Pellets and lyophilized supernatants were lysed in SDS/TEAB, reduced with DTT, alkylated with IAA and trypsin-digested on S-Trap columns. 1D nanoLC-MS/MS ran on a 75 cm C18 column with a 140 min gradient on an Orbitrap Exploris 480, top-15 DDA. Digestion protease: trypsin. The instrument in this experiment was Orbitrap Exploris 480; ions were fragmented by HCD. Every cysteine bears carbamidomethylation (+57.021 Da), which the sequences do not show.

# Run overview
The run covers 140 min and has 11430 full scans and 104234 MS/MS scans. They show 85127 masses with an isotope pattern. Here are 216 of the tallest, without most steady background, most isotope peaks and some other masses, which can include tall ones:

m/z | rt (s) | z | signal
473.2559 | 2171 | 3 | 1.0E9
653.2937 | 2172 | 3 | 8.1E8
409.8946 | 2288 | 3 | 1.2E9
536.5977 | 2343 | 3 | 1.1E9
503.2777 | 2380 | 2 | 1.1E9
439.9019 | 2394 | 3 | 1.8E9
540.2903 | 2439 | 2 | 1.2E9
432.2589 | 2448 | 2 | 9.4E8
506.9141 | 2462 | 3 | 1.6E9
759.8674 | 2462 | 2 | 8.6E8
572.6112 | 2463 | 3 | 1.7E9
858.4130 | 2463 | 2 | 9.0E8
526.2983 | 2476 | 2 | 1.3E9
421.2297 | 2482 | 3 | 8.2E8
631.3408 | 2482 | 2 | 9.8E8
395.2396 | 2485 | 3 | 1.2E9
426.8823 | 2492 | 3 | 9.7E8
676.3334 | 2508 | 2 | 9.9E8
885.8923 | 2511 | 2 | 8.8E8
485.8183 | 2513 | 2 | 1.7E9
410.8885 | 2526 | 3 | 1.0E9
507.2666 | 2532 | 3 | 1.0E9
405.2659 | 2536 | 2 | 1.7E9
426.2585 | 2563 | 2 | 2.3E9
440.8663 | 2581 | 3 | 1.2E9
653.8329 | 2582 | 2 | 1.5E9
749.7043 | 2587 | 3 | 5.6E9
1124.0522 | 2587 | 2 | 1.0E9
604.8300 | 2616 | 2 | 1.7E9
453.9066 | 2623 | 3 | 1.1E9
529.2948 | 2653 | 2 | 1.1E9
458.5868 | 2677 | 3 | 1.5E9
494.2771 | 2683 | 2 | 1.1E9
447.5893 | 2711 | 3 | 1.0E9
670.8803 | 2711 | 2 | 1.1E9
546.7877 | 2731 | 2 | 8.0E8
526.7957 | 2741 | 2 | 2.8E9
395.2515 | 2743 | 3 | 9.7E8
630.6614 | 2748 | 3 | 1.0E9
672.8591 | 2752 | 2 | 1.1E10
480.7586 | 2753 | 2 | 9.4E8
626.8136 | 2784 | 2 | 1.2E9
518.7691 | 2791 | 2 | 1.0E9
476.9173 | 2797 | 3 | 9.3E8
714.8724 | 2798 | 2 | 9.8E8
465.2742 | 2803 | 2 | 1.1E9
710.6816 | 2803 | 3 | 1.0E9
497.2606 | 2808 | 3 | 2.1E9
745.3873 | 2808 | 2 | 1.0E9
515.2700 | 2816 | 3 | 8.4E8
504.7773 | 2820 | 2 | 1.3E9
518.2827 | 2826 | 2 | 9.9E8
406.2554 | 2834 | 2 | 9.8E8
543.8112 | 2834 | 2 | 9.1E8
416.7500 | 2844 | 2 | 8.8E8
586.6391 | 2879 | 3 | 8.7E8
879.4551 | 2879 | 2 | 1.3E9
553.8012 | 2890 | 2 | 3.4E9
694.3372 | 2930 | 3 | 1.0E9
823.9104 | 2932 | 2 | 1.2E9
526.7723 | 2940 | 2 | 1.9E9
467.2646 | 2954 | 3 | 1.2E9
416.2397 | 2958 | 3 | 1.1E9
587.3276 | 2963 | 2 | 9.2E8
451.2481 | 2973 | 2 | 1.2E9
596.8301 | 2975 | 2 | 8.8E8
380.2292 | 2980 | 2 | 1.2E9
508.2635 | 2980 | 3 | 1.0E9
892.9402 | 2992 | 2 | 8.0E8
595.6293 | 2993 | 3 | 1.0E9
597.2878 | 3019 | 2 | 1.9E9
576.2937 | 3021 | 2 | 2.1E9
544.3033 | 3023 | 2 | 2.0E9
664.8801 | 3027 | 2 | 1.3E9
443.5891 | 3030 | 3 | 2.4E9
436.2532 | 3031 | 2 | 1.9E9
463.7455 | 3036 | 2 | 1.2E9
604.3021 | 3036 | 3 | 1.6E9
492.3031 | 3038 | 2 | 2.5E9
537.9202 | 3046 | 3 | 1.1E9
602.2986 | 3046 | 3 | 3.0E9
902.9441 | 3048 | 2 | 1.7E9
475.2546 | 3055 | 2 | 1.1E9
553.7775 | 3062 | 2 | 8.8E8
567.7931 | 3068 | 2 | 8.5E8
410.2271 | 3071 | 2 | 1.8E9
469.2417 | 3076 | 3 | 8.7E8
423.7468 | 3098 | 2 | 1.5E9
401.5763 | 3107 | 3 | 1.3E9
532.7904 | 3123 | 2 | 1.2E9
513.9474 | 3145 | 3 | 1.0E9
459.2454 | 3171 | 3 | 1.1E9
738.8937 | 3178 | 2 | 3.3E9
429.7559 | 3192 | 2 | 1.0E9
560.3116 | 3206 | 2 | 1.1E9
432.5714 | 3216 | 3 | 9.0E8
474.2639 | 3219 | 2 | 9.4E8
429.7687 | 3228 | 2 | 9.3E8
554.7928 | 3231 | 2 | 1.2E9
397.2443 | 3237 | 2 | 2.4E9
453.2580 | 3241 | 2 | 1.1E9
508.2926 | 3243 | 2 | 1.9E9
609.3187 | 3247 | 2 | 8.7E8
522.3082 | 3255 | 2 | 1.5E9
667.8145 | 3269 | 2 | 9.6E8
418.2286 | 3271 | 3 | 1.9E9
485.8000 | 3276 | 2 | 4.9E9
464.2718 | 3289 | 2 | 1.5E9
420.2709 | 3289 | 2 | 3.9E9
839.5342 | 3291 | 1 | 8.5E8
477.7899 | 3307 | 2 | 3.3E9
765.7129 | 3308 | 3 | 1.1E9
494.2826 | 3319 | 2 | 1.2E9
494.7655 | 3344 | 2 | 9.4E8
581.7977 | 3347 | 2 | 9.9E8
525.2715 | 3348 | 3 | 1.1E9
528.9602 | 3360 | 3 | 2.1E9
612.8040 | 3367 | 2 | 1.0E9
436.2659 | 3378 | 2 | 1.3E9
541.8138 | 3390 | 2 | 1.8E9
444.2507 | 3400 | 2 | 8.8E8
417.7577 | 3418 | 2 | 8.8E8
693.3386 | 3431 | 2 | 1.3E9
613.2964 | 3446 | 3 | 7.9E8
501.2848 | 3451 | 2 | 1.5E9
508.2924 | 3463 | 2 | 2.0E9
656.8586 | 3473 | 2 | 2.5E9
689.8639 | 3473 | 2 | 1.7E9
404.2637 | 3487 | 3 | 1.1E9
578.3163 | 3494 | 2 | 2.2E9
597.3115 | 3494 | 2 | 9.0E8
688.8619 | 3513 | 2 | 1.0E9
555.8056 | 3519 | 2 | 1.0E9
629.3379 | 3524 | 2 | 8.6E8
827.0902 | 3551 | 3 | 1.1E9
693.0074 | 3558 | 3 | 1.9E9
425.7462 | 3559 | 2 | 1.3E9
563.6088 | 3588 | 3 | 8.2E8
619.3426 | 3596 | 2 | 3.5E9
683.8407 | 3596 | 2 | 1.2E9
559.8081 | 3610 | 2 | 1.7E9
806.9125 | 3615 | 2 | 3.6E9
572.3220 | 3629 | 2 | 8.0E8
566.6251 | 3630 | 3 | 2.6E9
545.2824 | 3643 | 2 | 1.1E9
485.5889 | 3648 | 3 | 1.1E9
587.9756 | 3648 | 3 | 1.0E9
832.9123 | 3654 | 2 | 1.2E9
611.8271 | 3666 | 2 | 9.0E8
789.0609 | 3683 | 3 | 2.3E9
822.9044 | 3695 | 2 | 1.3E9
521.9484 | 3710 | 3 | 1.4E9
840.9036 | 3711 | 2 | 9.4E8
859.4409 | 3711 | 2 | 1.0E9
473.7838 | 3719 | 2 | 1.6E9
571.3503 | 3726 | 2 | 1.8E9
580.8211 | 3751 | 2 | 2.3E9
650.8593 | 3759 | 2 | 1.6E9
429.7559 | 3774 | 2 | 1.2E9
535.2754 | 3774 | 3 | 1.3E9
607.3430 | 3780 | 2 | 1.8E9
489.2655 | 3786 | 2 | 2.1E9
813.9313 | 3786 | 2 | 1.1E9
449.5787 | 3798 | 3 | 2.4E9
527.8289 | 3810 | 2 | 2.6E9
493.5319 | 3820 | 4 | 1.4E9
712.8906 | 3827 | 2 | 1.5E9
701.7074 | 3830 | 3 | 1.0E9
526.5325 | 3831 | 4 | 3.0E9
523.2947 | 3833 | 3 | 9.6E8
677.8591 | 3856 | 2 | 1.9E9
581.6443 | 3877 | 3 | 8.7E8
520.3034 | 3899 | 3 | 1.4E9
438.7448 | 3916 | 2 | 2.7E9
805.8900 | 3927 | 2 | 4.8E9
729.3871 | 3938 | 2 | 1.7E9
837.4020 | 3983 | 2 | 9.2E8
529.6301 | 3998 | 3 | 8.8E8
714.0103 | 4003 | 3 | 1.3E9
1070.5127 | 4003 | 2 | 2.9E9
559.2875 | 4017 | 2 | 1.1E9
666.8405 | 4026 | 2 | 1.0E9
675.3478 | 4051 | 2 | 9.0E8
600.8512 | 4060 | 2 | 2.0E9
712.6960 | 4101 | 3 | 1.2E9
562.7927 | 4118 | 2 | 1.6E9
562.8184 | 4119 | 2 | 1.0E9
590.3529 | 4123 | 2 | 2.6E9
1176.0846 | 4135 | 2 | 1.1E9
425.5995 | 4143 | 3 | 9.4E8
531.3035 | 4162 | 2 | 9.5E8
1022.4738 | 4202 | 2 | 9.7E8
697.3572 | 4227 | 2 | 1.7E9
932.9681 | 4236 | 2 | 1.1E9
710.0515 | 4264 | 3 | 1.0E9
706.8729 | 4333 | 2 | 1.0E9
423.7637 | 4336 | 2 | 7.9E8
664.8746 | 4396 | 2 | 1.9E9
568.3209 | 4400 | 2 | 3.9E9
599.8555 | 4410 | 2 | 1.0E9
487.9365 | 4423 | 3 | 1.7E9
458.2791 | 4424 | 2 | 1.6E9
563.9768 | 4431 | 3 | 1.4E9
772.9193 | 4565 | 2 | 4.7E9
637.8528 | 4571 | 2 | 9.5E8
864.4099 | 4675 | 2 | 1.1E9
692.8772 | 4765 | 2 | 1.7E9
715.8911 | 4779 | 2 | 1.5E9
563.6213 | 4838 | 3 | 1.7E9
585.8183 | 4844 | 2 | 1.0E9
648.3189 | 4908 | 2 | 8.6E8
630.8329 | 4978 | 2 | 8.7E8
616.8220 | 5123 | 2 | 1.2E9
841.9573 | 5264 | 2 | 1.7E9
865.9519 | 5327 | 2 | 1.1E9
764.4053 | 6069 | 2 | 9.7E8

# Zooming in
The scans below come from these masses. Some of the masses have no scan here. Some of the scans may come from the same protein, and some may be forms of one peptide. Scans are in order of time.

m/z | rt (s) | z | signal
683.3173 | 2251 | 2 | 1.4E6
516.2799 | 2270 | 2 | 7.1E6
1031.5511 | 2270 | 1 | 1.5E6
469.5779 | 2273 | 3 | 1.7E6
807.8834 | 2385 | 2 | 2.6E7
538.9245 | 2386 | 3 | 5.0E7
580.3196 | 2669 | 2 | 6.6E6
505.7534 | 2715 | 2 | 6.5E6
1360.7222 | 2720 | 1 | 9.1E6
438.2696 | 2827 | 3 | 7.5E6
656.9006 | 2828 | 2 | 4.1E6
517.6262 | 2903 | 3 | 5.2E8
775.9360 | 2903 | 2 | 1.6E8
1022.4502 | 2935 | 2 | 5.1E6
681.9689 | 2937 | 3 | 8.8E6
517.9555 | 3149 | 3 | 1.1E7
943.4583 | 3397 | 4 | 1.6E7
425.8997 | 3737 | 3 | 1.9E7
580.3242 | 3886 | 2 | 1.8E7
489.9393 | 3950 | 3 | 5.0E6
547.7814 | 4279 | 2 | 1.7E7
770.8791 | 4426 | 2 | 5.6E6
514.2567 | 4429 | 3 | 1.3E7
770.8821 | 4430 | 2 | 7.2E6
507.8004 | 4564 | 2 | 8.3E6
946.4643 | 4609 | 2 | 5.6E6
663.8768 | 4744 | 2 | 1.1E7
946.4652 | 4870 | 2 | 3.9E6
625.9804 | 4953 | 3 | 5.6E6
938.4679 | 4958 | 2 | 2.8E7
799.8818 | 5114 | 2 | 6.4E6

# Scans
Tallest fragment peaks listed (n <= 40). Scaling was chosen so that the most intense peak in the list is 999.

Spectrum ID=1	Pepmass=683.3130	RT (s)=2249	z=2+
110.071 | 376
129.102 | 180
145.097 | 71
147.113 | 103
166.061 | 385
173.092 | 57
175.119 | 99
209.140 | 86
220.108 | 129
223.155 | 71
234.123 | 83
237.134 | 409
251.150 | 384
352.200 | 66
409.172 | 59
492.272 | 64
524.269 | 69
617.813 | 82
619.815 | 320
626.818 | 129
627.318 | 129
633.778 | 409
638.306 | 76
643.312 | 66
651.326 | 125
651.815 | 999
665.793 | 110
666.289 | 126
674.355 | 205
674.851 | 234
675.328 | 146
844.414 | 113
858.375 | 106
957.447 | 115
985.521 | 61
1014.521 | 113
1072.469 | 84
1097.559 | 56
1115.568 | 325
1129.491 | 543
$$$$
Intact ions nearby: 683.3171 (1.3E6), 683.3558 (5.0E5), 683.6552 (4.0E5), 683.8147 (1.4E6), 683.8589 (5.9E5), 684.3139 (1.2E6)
Best match: VHGDVYNYNER, probability 99%
Peaks accounted for: 110.071 -> immonium H, 175.119 -> y1, 209.140 -> a2, 237.134 -> b2, 633.778 -> y10²⁺, 858.375 -> y6, 957.447 -> y7, 1072.469 -> y8, 1129.491 -> y9
Probably mixed in: IHTGIGTSDSHIK (2+), giving 147.113 -> y1, 251.150 -> b2, 352.200 -> b3, 844.414 -> y8, 1014.521 -> y10, 1115.568 -> y11

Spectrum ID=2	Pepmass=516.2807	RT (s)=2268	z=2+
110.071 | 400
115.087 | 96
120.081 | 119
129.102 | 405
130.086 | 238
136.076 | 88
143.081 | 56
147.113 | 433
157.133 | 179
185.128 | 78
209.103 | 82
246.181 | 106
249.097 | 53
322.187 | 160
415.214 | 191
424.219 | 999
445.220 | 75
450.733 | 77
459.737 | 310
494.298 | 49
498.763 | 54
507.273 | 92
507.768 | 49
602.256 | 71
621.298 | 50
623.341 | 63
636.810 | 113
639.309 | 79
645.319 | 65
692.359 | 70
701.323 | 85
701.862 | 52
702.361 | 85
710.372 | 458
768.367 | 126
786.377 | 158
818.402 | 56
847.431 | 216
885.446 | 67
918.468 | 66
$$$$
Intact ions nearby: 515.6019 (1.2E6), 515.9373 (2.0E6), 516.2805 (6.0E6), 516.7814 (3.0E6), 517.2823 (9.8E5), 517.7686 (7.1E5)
Best match: LAHSETFVK, probability 99%
Peaks accounted for: 110.071 -> immonium H, 120.081 -> immonium F, 129.102 -> y1-H2O, 130.086 -> y1-NH3, 147.113 -> y1, 157.133 -> a2, 185.128 -> b2, 209.103 -> internal-AH, 246.181 -> y2, 322.187 -> b3, 415.214 -> y7-H2O²⁺, 424.219 -> y7²⁺, 450.733 -> y8-H2O²⁺, 459.737 -> y8²⁺, 494.298 -> y4, 507.273 -> parent-H2O²⁺, 507.768 -> parent-NH3²⁺, 621.298 -> b6-H2O, 623.341 -> y5, 639.309 -> b6, 692.359 -> y6-H2O, 710.372 -> y6, 768.367 -> b7-H2O, 786.377 -> b7, 847.431 -> y7, 885.446 -> b8, 918.468 -> y8

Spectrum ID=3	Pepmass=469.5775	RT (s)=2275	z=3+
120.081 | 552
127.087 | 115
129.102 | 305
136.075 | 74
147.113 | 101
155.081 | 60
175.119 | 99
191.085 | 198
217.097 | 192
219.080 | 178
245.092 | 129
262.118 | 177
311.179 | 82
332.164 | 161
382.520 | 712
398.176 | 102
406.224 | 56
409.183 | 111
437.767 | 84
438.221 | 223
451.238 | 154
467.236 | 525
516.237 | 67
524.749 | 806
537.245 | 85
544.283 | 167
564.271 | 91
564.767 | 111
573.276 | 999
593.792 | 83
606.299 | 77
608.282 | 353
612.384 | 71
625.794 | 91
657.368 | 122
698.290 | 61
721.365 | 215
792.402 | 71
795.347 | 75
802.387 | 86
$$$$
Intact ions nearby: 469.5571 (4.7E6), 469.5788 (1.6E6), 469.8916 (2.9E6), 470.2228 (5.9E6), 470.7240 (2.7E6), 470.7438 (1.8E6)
Best match: VREVKPCSFER, probability 90%
Peaks accounted for: 120.081 -> b2-NH3²⁺, 175.119 -> y1, 398.176 -> y6²⁺, 612.384 -> b5, 698.290 -> y5, 795.347 -> y6
Probably mixed in: M[+15.9949]AIANTM[+15.9949]R (2+), giving 219.080 -> b2, 332.164 -> b3, 537.245 -> y4, 608.282 -> y5, 721.365 -> y6, 792.402 -> y7

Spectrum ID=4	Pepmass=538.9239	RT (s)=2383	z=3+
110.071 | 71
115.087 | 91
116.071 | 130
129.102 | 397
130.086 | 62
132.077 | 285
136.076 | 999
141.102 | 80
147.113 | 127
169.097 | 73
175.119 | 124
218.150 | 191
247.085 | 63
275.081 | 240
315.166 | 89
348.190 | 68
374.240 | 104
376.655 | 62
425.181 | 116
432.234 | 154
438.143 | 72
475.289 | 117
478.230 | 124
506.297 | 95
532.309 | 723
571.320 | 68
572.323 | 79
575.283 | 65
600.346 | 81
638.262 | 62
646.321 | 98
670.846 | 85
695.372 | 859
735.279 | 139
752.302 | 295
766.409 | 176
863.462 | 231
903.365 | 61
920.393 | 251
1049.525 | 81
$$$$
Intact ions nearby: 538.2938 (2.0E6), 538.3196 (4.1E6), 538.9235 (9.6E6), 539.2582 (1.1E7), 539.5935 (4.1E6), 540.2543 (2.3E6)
Best match: NCYKADPAYGTGVAK, probability 99%
Peaks accounted for: 129.102 -> y1-H2O, 130.086 -> y1-NH3, 136.076 -> immonium Y, 141.102 -> internal-PA-CO, 147.113 -> y1, 169.097 -> internal-PA, 218.150 -> y2, 247.085 -> a2, 275.081 -> b2, 315.166 -> internal-KAD, 348.190 -> y7²⁺, 374.240 -> y4, 376.655 -> b6²⁺, 425.181 -> b7²⁺, 432.234 -> y9²⁺, 438.143 -> b3, 475.289 -> y5, 478.230 -> internal-YKAD, 532.309 -> y6, 670.846 -> y13²⁺, 695.372 -> y7, 735.279 -> b6-NH3, 752.302 -> b6, 766.409 -> y8, 863.462 -> y9, 903.365 -> b8-NH3, 920.393 -> b8, 1049.525 -> y11

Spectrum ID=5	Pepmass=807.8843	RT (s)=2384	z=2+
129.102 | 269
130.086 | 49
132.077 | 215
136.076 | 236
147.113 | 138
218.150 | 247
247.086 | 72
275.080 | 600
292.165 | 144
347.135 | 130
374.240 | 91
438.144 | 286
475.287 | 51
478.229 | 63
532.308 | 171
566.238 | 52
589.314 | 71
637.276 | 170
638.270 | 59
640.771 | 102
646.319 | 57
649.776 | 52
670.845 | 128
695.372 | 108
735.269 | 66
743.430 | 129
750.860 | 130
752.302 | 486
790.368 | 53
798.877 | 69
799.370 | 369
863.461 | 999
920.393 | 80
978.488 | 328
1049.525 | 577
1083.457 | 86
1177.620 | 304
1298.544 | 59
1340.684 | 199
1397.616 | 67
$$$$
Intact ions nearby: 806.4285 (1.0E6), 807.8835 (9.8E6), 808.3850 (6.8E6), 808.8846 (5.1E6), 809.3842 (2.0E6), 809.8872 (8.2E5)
The same neutral mass as scan 4, in a different charge state and at about the same time. Shared peaks include scan 4's y2, y4, y5, y6, y7, y9, y11 and y13²⁺.
Best match: NCYKADPAYGTGVAK, probability 99%
Peaks accounted for: 129.102 -> y1-H2O, 130.086 -> y1-NH3, 136.076 -> immonium Y, 147.113 -> y1, 218.150 -> y2, 247.086 -> a2, 275.080 -> b2, 292.165 -> internal-YK, 374.240 -> y4, 438.144 -> b3, 475.287 -> y5, 478.229 -> internal-YKAD, 532.308 -> y6, 566.238 -> b4, 589.314 -> y12²⁺, 637.276 -> b5, 640.771 -> b12-H2O²⁺, 649.776 -> b12²⁺, 670.845 -> y13²⁺, 695.372 -> y7, 735.269 -> b6-NH3, 750.860 -> y14²⁺, 752.302 -> b6, 798.877 -> parent-H2O²⁺, 799.370 -> parent-NH3²⁺, 863.461 -> y9, 920.393 -> b8, 978.488 -> y10, 1049.525 -> y11, 1083.457 -> b9, 1177.620 -> y12, 1298.544 -> b12, 1340.684 -> y13, 1397.616 -> b13

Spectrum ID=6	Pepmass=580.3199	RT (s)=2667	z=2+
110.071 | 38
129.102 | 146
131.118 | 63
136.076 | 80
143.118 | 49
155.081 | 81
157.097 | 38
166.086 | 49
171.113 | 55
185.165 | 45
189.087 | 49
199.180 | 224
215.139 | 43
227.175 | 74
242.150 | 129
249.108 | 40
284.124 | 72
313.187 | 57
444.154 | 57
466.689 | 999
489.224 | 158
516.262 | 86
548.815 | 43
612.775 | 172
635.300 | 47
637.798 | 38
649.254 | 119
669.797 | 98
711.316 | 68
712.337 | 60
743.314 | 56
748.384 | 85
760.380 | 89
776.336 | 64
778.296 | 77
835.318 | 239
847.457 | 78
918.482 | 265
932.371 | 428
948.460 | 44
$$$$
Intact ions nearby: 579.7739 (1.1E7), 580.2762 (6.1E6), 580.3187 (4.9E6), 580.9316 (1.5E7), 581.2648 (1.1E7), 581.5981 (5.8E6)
Best match: IQAVIDQASSK, probability 90%
Peaks accounted for: 129.102 -> y1-H2O, 242.150 -> b2, 313.187 -> b3, 635.300 -> y6, 748.384 -> y7, 847.457 -> y8, 918.482 -> y9
Probably mixed in: ILPGECPCGR (2+), giving 227.175 -> b2, 489.224 -> y4, 649.254 -> y5, 778.296 -> y6, 835.318 -> y7, 932.371 -> y8

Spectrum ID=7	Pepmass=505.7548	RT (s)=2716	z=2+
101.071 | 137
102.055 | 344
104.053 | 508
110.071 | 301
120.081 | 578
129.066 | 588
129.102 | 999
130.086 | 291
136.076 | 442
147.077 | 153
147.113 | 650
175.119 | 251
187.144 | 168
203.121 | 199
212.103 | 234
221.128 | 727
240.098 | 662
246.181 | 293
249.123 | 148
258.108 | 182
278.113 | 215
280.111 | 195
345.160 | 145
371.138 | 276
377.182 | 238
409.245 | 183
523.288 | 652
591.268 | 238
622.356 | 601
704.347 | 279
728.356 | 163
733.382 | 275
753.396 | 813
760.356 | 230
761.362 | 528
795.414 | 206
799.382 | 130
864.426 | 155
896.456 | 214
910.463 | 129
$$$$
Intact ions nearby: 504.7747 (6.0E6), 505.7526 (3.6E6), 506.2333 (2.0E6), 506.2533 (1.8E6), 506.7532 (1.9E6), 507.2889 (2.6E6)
Best match: EQMVNYVK, probability 99%
Peaks accounted for: 101.071 -> immonium Q, 102.055 -> a1, 104.053 -> immonium M, 129.102 -> y1-H2O, 130.086 -> y1-NH3, 136.076 -> immonium Y, 147.113 -> y1, 240.098 -> b2-H2O, 246.181 -> y2, 258.108 -> b2, 278.113 -> internal-NY, 345.160 -> internal-MVN, 371.138 -> b3-H2O, 377.182 -> internal-VNY, 409.245 -> y3, 523.288 -> y4, 622.356 -> y5, 753.396 -> y6, 864.426 -> y7-NH3

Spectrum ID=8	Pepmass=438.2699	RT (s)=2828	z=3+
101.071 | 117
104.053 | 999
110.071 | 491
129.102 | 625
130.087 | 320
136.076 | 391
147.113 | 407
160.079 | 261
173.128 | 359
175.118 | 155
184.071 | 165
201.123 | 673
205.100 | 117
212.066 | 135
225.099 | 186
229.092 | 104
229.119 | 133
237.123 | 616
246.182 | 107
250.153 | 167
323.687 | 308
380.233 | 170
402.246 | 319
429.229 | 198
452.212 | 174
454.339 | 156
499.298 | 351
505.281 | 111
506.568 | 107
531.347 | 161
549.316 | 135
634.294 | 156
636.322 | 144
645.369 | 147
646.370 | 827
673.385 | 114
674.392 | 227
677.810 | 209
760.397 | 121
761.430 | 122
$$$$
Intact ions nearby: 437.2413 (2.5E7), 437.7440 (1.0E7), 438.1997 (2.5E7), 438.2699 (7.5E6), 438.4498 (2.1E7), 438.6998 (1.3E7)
Best match: KIVIVSSSPQVR, probability 90%
Peaks accounted for: 101.071 -> immonium Q, 175.118 -> y1, 250.153 -> y4²⁺, 402.246 -> y3, 454.339 -> b4, 499.298 -> y4, 760.397 -> y7

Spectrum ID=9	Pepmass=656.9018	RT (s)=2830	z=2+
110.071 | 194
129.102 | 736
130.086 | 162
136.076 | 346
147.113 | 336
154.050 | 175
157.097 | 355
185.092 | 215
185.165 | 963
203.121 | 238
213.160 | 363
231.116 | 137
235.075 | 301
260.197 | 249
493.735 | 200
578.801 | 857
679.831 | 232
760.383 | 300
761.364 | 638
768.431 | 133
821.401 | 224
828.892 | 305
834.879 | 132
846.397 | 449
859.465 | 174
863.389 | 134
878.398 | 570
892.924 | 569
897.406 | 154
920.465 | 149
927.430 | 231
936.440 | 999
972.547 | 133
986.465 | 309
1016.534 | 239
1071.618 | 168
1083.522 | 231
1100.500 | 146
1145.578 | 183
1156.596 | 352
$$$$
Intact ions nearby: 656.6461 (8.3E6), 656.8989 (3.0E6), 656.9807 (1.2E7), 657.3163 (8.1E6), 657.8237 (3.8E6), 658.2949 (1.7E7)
Best match: KIVIVSSSPQVR, probability 90%
Peaks accounted for: 760.383 -> y7, 859.465 -> y8, 972.547 -> y9, 1071.618 -> y10

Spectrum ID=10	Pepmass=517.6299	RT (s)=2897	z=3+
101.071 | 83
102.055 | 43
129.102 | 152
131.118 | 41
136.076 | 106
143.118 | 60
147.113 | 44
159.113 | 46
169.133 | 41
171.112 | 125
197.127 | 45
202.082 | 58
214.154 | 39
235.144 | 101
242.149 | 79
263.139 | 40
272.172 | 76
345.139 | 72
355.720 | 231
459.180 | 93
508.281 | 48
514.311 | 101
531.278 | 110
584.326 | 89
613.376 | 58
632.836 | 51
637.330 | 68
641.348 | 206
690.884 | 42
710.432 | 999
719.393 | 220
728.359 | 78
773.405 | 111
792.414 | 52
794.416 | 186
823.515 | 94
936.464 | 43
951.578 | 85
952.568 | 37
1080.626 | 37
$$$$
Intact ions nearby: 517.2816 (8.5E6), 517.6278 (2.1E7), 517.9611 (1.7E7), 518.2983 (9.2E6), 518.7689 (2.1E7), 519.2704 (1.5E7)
Best match: LGVNSEQIPVNKPR, probability 90%
Peaks accounted for: 101.071 -> immonium Q, 102.055 -> immonium E, 143.118 -> a2, 169.133 -> internal-PV-CO, 171.112 -> b2, 197.127 -> internal-PV, 202.082 -> internal-NS, 214.154 -> internal-QI-CO, 242.149 -> internal-QI, 272.172 -> y2, 345.139 -> internal-SEQ, 355.720 -> y6²⁺, 459.180 -> internal-NSEQ, 514.311 -> y4, 584.326 -> y10²⁺, 613.376 -> y5, 632.836 -> y11-NH3²⁺, 641.348 -> y11²⁺, 690.884 -> y12²⁺, 710.432 -> y6, 719.393 -> y13²⁺, 728.359 -> b7, 823.515 -> y7, 951.578 -> y8, 1080.626 -> y9

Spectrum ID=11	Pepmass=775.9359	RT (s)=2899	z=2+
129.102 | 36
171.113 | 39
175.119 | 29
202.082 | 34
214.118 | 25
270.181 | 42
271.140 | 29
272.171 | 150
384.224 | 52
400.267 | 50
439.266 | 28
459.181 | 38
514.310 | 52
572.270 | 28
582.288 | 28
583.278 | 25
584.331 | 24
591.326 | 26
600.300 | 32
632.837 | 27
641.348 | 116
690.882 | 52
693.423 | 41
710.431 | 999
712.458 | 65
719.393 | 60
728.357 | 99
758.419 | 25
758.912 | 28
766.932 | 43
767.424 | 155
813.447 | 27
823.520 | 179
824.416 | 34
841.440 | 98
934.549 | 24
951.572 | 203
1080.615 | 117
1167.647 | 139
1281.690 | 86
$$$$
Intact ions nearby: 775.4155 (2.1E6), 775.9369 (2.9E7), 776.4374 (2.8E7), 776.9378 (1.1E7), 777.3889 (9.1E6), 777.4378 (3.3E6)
The same neutral mass as scan 10, at another charge and at about the same time. Shared peaks include that scan's y6, y7, y8, y9, y10²⁺, y11²⁺, y12²⁺ and y13²⁺.
Best match: LGVNSEQIPVNKPR, probability 99%
Peaks accounted for: 171.113 -> b2, 175.119 -> y1, 202.082 -> internal-NS, 214.118 -> internal-VN, 270.181 -> b3, 271.140 -> internal-GVN, 272.171 -> y2, 384.224 -> b4, 400.267 -> y3, 439.266 -> internal-PVNK, 459.181 -> internal-NSEQ, 514.310 -> y4, 582.288 -> b6-H2O, 584.331 -> y10²⁺, 600.300 -> b6, 632.837 -> y11-NH3²⁺, 641.348 -> y11²⁺, 690.882 -> y12²⁺, 710.431 -> y6, 719.393 -> y13²⁺, 728.357 -> b7, 766.932 -> parent-H2O²⁺, 767.424 -> parent-NH3²⁺, 813.447 -> a8, 823.520 -> y7, 824.416 -> b8-NH3, 841.440 -> b8, 934.549 -> y8-NH3, 951.572 -> y8, 1080.615 -> y9, 1167.647 -> y10, 1281.690 -> y11

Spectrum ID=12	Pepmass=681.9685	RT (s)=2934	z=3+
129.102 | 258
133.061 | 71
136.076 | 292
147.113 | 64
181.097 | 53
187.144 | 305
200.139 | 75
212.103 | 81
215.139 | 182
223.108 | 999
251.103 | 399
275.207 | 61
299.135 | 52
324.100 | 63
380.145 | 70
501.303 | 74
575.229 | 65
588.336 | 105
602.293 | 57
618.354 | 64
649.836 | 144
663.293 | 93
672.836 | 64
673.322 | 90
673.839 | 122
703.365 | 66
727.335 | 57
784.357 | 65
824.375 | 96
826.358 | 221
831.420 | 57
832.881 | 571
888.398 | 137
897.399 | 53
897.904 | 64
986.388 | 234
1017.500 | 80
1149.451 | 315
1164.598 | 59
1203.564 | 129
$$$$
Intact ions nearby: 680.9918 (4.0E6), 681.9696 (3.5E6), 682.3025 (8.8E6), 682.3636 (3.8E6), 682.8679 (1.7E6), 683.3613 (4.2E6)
Best match: SYEPNSYGEWQDSPEKK, probability 99%
Peaks accounted for: 129.102 -> y1-H2O, 136.076 -> immonium Y, 147.113 -> y1, 212.103 -> internal-PN, 223.108 -> a2, 251.103 -> b2, 275.207 -> y2, 299.135 -> internal-PNS, 380.145 -> b3, 501.303 -> y4, 588.336 -> y5, 703.365 -> y6, 727.335 -> y12²⁺, 784.357 -> y13²⁺, 824.375 -> y14-NH3²⁺, 831.420 -> y7, 832.881 -> y14²⁺, 888.398 -> y15-H2O²⁺, 897.399 -> y15²⁺, 897.904 -> y15²⁺ iso1, 1017.500 -> y8, 1203.564 -> y10

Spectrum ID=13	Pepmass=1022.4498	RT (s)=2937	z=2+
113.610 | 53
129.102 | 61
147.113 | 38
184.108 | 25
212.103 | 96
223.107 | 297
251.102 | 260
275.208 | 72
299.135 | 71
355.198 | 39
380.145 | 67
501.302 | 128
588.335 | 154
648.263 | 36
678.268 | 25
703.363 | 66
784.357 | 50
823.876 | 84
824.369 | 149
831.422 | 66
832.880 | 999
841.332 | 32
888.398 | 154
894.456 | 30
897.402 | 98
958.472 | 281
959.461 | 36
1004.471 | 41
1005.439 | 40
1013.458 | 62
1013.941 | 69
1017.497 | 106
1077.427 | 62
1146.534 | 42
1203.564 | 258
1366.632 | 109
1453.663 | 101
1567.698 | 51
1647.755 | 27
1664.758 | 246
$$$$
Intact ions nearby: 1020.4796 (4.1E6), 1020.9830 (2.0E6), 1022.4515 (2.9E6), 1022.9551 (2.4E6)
The same neutral mass as scan 12, in a different charge state and at about the same time. The peaks in common include that scan's y5, y6, y7, y8, y10, y13²⁺, y14²⁺ and y15²⁺.
Best match: SYEPNSYGEWQDSPEKK, probability 99%
Peaks accounted for: 129.102 -> y1-H2O, 147.113 -> y1, 184.108 -> internal-PN-CO, 212.103 -> internal-PN, 223.107 -> a2, 251.102 -> b2, 275.208 -> y2, 299.135 -> internal-PNS, 355.198 -> internal-PEK, 380.145 -> b3, 501.302 -> y4, 588.335 -> y5, 648.263 -> internal-PNSYGE, 678.268 -> b6, 703.363 -> y6, 784.357 -> y13²⁺, 823.876 -> y14-H2O²⁺, 824.369 -> y14-NH3²⁺, 831.422 -> y7, 832.880 -> y14²⁺, 841.332 -> b7, 888.398 -> y15-H2O²⁺, 897.402 -> y15²⁺, 1013.458 -> parent-H2O²⁺, 1013.941 -> parent-NH3²⁺, 1017.497 -> y8, 1146.534 -> y9, 1203.564 -> y10, 1366.632 -> y11, 1453.663 -> y12, 1567.698 -> y13, 1664.758 -> y14

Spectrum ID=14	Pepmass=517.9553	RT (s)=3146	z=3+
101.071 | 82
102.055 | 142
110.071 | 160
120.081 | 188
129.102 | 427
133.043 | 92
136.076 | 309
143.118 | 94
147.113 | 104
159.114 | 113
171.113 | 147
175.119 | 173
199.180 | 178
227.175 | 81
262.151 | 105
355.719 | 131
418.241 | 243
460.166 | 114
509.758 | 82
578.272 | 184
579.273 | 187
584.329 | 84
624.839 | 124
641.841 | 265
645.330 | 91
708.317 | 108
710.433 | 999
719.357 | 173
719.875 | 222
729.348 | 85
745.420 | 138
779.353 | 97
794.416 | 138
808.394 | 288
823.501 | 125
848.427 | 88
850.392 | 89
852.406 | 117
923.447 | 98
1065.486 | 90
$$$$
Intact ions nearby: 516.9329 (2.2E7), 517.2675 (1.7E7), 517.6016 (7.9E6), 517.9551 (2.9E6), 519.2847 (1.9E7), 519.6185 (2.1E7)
Against scan 10, this peptide measures about 0.98 Da heavier. Recurring here: scan 10's b2, y6, y6²⁺, y7 and y10²⁺. Shifted by that mass, divided by the ion's charge: that scan's b7 to 729.348, y11²⁺ to 641.841, y13²⁺ to 719.875.
Best match: LGVN[+0.9840]SEQIPVNKPR, probability 98%
Peaks accounted for: 101.071 -> immonium Q, 102.055 -> immonium E, 143.118 -> a2, 171.113 -> b2, 175.119 -> y1, 355.719 -> y6²⁺, 460.166 -> internal-N[+0.9840]SEQ, 584.329 -> y10²⁺, 641.841 -> y11²⁺, 710.433 -> y6, 719.875 -> y13²⁺, 729.348 -> b7, 823.501 -> y7

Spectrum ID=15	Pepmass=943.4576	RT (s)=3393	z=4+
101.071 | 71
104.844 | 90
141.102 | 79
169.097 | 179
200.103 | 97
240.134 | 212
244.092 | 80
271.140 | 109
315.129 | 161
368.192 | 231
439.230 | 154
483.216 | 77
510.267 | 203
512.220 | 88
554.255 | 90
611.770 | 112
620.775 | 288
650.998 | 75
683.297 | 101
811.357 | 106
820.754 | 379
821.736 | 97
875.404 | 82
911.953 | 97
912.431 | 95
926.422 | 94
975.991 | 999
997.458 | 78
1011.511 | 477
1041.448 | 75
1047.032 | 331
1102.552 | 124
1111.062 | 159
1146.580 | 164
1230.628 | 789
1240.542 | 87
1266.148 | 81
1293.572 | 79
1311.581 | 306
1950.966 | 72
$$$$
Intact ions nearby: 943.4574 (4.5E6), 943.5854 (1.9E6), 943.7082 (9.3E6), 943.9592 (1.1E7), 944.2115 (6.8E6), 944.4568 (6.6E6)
Best match: unassigned

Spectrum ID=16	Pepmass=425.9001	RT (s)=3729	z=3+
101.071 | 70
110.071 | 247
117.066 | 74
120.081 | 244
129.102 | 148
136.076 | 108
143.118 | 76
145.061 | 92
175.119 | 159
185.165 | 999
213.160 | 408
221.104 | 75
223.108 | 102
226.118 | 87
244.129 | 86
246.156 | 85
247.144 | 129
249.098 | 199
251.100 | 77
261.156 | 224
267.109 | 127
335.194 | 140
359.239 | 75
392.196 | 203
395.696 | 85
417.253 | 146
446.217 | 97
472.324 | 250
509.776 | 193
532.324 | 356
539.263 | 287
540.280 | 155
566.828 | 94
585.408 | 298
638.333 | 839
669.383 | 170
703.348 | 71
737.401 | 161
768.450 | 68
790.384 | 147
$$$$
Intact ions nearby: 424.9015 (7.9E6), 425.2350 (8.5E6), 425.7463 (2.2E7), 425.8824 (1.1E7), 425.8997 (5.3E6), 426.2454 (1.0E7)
Best match: SGISYVHPFLR, probability 99%
Peaks accounted for: 110.071 -> immonium H, 117.066 -> a2, 120.081 -> immonium F, 136.076 -> immonium Y, 145.061 -> b2, 175.119 -> y1, 335.194 -> y5²⁺, 509.776 -> y8²⁺, 532.324 -> y4, 669.383 -> y5, 768.450 -> y6
Probably mixed in: LVVFMNK (2+), giving 213.160 -> b2, 261.156 -> y2, 392.196 -> y3, 539.263 -> y4, 638.333 -> y5, 737.401 -> y6

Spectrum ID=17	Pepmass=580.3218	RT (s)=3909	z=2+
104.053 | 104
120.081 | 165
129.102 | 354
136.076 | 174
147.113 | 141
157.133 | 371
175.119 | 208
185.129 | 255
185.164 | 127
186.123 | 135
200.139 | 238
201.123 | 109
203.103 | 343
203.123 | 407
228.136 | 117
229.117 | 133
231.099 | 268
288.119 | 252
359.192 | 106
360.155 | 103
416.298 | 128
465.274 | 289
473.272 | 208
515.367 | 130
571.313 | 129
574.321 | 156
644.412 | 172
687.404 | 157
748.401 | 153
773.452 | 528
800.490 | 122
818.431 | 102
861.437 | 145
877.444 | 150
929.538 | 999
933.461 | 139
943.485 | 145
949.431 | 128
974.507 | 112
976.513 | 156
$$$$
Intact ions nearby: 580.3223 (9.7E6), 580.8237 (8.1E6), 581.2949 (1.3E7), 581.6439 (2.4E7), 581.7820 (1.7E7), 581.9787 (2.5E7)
Best match: MVELLTPAGTK, probability 99%
Peaks accounted for: 104.053 -> immonium M, 129.102 -> y1-H2O, 147.113 -> y1, 203.123 -> a2, 228.136 -> y5-H2O²⁺, 359.192 -> y4-NH3, 360.155 -> b3, 465.274 -> y9²⁺, 473.272 -> y5, 571.313 -> parent-H2O²⁺, 574.321 -> y6, 687.404 -> y7, 800.490 -> y8, 929.538 -> y9

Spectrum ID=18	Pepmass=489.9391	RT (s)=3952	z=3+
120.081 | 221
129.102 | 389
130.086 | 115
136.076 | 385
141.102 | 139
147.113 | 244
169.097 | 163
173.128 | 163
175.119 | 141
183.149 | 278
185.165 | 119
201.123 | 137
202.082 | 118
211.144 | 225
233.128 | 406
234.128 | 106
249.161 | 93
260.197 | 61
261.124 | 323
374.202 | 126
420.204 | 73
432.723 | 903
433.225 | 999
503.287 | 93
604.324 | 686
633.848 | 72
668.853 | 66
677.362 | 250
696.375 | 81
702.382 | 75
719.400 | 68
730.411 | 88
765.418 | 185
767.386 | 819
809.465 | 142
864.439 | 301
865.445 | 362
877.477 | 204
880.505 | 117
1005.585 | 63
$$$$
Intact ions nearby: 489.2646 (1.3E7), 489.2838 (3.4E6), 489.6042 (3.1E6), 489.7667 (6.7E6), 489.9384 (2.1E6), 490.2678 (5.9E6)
Best match: LSNFKFENLNIK isolated at M+1, probability 99%
Peaks accounted for: 120.081 -> immonium F, 129.102 -> y1-H2O, 130.086 -> y1-NH3, 147.113 -> y1, 173.128 -> a2, 201.123 -> b2, 260.197 -> y2, 503.287 -> y8²⁺, 633.848 -> y10²⁺, 668.853 -> y11-NH3²⁺, 677.362 -> y11²⁺, 730.411 -> y6, 877.477 -> y7

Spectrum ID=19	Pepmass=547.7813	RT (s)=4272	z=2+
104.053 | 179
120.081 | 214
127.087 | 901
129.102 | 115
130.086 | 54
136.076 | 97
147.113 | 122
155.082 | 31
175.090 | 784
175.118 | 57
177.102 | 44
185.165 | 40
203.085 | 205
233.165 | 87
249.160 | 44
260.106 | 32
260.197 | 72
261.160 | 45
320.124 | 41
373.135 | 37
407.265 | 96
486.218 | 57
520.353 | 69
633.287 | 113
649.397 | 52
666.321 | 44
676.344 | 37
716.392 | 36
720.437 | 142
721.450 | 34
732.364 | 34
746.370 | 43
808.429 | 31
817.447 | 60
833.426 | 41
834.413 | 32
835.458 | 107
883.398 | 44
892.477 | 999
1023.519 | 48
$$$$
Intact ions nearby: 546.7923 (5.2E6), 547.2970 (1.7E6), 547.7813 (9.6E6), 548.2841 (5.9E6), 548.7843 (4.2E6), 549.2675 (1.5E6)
Best match: AMGDAELFIK, probability 99%
Peaks accounted for: 104.053 -> immonium M, 120.081 -> immonium F, 129.102 -> y1-H2O, 130.086 -> y1-NH3, 147.113 -> y1, 175.090 -> a2, 203.085 -> b2, 233.165 -> internal-LF-CO, 260.106 -> b3, 260.197 -> y2, 261.160 -> internal-LF, 373.135 -> internal-GDAE, 407.265 -> y3, 520.353 -> y4, 649.397 -> y5, 817.447 -> y7-H2O, 835.458 -> y7, 892.477 -> y8, 1023.519 -> y9

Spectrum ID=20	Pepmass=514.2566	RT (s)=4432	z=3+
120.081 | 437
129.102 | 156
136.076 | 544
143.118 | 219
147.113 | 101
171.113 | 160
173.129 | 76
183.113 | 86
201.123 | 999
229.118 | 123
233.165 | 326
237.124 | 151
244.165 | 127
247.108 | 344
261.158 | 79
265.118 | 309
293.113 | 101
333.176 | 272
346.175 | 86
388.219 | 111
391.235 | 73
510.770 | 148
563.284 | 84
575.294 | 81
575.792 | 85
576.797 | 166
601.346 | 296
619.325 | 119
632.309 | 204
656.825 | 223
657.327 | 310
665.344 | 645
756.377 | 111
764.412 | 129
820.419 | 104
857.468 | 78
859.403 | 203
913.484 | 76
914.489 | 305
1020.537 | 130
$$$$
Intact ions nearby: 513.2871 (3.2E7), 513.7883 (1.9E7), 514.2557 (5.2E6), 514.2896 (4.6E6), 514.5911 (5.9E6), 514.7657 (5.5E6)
Best match: DLYESIEKGDFPK, probability 99%
Peaks accounted for: 120.081 -> immonium F, 129.102 -> y1-H2O, 136.076 -> immonium Y, 147.113 -> y1, 201.123 -> a2, 229.118 -> b2, 244.165 -> y2, 391.235 -> y3, 510.770 -> y9²⁺, 563.284 -> y5, 575.294 -> y10²⁺, 575.792 -> y10²⁺ iso1, 656.825 -> y11²⁺, 657.327 -> y11²⁺ iso1, 820.419 -> y7, 1020.537 -> y9

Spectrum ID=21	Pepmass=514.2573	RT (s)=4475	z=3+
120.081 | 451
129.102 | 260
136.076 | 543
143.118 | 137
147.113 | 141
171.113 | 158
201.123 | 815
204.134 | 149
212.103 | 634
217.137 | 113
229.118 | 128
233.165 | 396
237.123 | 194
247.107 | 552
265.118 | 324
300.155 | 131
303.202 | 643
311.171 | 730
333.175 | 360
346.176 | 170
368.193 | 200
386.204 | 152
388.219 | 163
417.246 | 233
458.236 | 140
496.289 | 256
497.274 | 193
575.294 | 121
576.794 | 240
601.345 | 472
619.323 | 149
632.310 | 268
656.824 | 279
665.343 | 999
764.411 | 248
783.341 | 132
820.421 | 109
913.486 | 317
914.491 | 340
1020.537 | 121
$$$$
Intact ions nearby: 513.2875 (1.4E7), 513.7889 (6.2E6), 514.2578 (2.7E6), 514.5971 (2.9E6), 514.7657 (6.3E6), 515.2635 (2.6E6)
The same precursor as scan 20. Recurring here: scan 20's b2, y1, y7, y9, y10²⁺ and y11²⁺.
Best match: DLYESIEKGDFPK, probability 90%
Peaks accounted for: 120.081 -> immonium F, 129.102 -> y1-H2O, 136.076 -> immonium Y, 147.113 -> y1, 201.123 -> a2, 229.118 -> b2, 575.294 -> y10²⁺, 656.824 -> y11²⁺, 820.421 -> y7, 1020.537 -> y9

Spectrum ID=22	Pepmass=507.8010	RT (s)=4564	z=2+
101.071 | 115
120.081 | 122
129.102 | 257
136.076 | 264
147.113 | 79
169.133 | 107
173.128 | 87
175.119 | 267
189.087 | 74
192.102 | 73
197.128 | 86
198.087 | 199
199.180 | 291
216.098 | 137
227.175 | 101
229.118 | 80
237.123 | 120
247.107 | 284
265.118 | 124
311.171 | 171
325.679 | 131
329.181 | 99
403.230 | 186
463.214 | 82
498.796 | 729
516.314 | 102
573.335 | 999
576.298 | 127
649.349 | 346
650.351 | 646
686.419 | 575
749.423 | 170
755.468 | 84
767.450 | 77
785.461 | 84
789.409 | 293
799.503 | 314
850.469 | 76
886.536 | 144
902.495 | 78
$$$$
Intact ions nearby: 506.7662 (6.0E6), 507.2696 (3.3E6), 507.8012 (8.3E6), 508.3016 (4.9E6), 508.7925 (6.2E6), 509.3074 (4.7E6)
Best match: QSIIGILDR, probability 99%
Peaks accounted for: 101.071 -> a1, 175.119 -> y1, 198.087 -> b2-H2O, 216.098 -> b2, 229.118 -> internal-LD, 311.171 -> b3-H2O, 329.181 -> b3, 403.230 -> y3, 498.796 -> parent-H2O²⁺, 516.314 -> y4, 573.335 -> y5, 686.419 -> y6, 799.503 -> y7, 886.536 -> y8
Probably mixed in: IINVLGSDGK (2+), giving 147.113 -> y1, 227.175 -> b2, 463.214 -> y5, 576.298 -> y6, 789.409 -> y8, 902.495 -> y9

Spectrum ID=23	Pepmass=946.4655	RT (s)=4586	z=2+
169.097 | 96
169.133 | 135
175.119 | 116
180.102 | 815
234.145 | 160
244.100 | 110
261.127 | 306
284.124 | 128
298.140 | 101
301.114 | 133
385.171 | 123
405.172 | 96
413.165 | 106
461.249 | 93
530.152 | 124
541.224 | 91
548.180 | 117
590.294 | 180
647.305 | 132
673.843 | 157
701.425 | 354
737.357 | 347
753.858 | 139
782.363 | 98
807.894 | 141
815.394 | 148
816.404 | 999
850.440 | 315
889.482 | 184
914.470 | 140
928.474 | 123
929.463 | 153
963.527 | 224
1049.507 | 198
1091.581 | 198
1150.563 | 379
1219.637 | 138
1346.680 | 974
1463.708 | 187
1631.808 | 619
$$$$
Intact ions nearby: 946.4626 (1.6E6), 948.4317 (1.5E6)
Best match: LM[+15.9949]PADEQQLLFENTAR, probability 99%
Peaks accounted for: 169.097 -> internal-PA, 175.119 -> y1, 261.127 -> b2, 284.124 -> internal-PAD, 413.165 -> internal-PADE, 461.249 -> y4, 541.224 -> internal-PADEQ, 590.294 -> y5, 737.357 -> y6, 807.894 -> y14-NH3²⁺, 816.404 -> y14²⁺, 850.440 -> y7, 914.470 -> parent-CH4SO²⁺, 963.527 -> y8, 1091.581 -> y9, 1219.637 -> y10, 1463.708 -> y12, 1631.808 -> y14

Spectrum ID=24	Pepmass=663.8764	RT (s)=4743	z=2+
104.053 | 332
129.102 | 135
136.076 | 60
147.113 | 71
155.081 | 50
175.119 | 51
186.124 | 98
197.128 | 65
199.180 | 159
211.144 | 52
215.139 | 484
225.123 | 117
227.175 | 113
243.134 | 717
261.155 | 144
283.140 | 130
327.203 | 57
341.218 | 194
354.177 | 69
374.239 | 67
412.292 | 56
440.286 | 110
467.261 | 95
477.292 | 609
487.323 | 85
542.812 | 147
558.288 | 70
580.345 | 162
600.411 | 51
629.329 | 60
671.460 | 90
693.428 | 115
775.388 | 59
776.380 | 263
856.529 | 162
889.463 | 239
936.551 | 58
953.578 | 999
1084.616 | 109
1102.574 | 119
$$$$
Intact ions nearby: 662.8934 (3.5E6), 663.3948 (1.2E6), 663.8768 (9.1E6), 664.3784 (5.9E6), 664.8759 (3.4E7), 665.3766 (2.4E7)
Best match: ELMPGQALLINK, probability 99%
Peaks accounted for: 104.053 -> immonium M, 129.102 -> y1-H2O, 147.113 -> y1, 155.081 -> internal-PG, 215.139 -> a2, 225.123 -> b2-H2O, 243.134 -> b2, 261.155 -> y2, 283.140 -> internal-PGQ, 354.177 -> internal-PGQA, 374.239 -> y3, 467.261 -> internal-PGQAL, 477.292 -> y9²⁺, 487.323 -> y4, 542.812 -> y10²⁺, 580.345 -> internal-PGQALL, 600.411 -> y5, 856.529 -> y8, 936.551 -> y9-NH3, 953.578 -> y9, 1084.616 -> y10
Probably mixed in: IINVLGSDGKLAE (2+), giving 227.175 -> b2, 341.218 -> b3, 440.286 -> b4, 776.380 -> y8, 889.463 -> y9, 1102.574 -> y11

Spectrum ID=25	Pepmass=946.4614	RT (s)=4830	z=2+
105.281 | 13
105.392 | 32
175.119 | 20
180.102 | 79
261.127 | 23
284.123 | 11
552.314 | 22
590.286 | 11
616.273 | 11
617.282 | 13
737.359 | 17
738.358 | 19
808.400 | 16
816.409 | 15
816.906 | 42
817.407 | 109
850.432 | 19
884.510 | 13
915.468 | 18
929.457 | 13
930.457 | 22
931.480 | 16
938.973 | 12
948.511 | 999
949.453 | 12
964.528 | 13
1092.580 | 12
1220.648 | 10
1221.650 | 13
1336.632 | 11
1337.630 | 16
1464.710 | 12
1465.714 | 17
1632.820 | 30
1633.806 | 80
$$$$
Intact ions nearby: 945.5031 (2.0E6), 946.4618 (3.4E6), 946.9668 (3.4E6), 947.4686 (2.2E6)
The same precursor as scan 23, but 4 min later. Recurring here: scan 23's b2, y1, y5, y6, y7 and y14²⁺.
Best match: LM[+15.9949]PADEQQLLFENTAR, probability 90%
Peaks accounted for: 175.119 -> y1, 261.127 -> b2, 590.286 -> y5, 737.359 -> y6, 816.409 -> y14²⁺, 850.432 -> y7

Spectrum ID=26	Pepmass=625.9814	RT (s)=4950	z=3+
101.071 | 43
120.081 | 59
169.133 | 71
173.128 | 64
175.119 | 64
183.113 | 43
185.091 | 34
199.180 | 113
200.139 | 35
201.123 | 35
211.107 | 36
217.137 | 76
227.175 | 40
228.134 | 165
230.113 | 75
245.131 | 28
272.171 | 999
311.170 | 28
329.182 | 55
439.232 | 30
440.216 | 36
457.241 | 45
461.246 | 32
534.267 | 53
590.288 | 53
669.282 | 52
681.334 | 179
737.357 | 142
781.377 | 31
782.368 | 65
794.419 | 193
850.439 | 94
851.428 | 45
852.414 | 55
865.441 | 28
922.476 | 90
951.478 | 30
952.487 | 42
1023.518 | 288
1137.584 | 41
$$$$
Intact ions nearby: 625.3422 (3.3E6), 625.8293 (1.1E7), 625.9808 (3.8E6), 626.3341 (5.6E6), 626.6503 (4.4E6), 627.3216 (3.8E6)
Relative to scan 25, the neutral mass is about 15.99 Da lighter. The peaks in common include that scan's y1, y5, y6 and y7.
Best match: LMPADEQQLLFENTAR, probability 90%
Peaks accounted for: 101.071 -> immonium Q, 120.081 -> immonium F, 175.119 -> y1, 217.137 -> a2, 245.131 -> b2, 461.246 -> y4, 590.288 -> y5, 737.357 -> y6, 850.439 -> y7
Probably mixed in: LNTQLFFDPR (2+), giving 228.134 -> b2, 272.171 -> y2, 329.182 -> b3, 457.241 -> b4, 534.267 -> y4, 681.334 -> y5, 794.419 -> y6, 922.476 -> y7, 1023.518 -> y8

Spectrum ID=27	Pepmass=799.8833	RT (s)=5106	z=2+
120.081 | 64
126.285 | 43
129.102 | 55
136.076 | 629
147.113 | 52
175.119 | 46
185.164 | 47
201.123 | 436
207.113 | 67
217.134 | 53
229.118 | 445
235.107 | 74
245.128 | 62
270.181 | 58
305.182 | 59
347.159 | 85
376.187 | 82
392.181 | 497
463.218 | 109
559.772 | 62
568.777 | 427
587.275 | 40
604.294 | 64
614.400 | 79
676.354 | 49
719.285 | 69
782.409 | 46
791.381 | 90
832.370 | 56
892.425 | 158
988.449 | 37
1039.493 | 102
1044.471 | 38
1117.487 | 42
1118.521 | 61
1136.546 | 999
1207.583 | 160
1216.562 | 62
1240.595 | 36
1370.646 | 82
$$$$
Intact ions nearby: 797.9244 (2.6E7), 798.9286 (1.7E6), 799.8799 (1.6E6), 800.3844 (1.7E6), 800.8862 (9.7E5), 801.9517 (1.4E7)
Best match: DIYAPFTDEEISAK, probability 99%
Peaks accounted for: 120.081 -> immonium F, 129.102 -> y1-H2O, 136.076 -> immonium Y, 147.113 -> y1, 201.123 -> a2, 207.113 -> internal-YA-CO, 217.134 -> internal-PF-CO, 229.118 -> b2, 235.107 -> internal-YA, 245.128 -> internal-PF, 305.182 -> y3, 392.181 -> b3, 463.218 -> b4, 559.772 -> y10-H2O²⁺, 568.777 -> y10²⁺, 604.294 -> y11²⁺, 676.354 -> y6, 719.285 -> internal-PFTDEE, 791.381 -> y7, 892.425 -> y8, 1039.493 -> y9, 1136.546 -> y10, 1207.583 -> y11, 1370.646 -> y12

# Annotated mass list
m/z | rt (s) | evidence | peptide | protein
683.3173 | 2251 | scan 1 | VHGDVYNYNER | Catalase (A0A3E4L2N4)
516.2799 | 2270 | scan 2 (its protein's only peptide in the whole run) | LAHSETFVK | HipA-like kinase domain-containing protein (A0A6N2RKA4) (rests on one peptide)
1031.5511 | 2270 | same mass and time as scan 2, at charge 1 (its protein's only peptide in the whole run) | LAHSETFVK | HipA-like kinase domain-containing protein (A0A6N2RKA4) (rests on one peptide)
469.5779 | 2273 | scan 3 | VREVKPCSFER | Amidophosphoribosyltransferase (A0A4Q5HF99)
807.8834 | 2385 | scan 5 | NCYKADPAYGTGVAK | Catalase (A0A3E4L2N4)
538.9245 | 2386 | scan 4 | NCYKADPAYGTGVAK | Catalase (A0A3E4L2N4)
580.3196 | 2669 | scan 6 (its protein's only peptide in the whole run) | IQAVIDQASSK | Polygalacturonase (A0A6N2XES1) (rests on one peptide)
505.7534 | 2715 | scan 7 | EQMVNYVK | Amidophosphoribosyltransferase (A0A4Q5HF99)
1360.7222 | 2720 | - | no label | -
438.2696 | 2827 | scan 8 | KIVIVSSSPQVR | Amidophosphoribosyltransferase (A0A4Q5HF99)
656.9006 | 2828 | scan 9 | KIVIVSSSPQVR | Amidophosphoribosyltransferase (A0A4Q5HF99)
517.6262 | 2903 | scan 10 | LGVNSEQIPVNKPR | Catalase (A0A3E4L2N4)
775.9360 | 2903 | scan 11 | LGVNSEQIPVNKPR | Catalase (A0A3E4L2N4)
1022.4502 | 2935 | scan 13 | SYEPNSYGEWQDSPEKK | Catalase (A0A3E4L2N4)
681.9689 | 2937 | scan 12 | SYEPNSYGEWQDSPEKK | Catalase (A0A3E4L2N4)
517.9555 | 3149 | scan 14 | LGVN[+0.9840]SEQIPVNKPR | Catalase (A0A3E4L2N4)
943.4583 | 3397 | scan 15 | no label | -
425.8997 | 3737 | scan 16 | SGISYVHPFLR | Amidophosphoribosyltransferase (A0A4Q5HF99)
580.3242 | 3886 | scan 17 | MVELLTPAGTK | Amidophosphoribosyltransferase (A0A4Q5HF99)
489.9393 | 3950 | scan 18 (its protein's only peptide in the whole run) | LSNFKFENLNIK isolated at M+1 | Polygalacturonase (A0A6N2XES1) (rests on one peptide)
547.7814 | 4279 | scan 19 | AMGDAELFIK | Catalase (A0A3E4L2N4)
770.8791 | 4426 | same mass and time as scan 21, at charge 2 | DLYESIEKGDFPK | Catalase (A0A3E4L2N4)
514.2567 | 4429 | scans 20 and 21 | DLYESIEKGDFPK | Catalase (A0A3E4L2N4)
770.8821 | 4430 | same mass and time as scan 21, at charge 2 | DLYESIEKGDFPK | Catalase (A0A3E4L2N4)
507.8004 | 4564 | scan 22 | QSIIGILDR | Amidophosphoribosyltransferase (A0A4Q5HF99)
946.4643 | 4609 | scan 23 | LM[+15.9949]PADEQQLLFENTAR | Catalase (A0A3E4L2N4)
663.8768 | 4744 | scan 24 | ELMPGQALLINK | Amidophosphoribosyltransferase (A0A4Q5HF99)
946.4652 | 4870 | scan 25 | LM[+15.9949]PADEQQLLFENTAR | Catalase (A0A3E4L2N4)
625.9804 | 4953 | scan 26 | LMPADEQQLLFENTAR | Catalase (A0A3E4L2N4)
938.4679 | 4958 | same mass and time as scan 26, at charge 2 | LMPADEQQLLFENTAR | Catalase (A0A3E4L2N4)
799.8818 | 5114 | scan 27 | DIYAPFTDEEISAK | Amidophosphoribosyltransferase (A0A4Q5HF99)

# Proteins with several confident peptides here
- Scans 1, 4, 5, 10, 11, 12, 13, 14, 19, 20, 21, 23, 25 and 26: 7 peptides of Catalase (DWZ32_19950, A0A3E4L2N4, Bacteroides intestinalis). These scans cover residues 243-255, 345-358, 381-397, 403-413, 429-454 and 460-474 of its 488 residues.
- Scans 3, 7, 8, 9, 16, 17, 22, 24 and 27: 8 peptides of Amidophosphoribosyltransferase (EAJ06_12060, A0A4Q5HF99, Bacteroides intestinalis). These scans cover residues 126-136, 287-298, 310-320, 468-476, 481-492 and 542-574 of its 627 residues.
- Scans 6 and 18: 2 peptides of Polygalacturonase (pgl_6, A0A6N2XES1, Bacteroides intestinalis). These scans cover residues 66-76 and 398-409 of its 432 residues.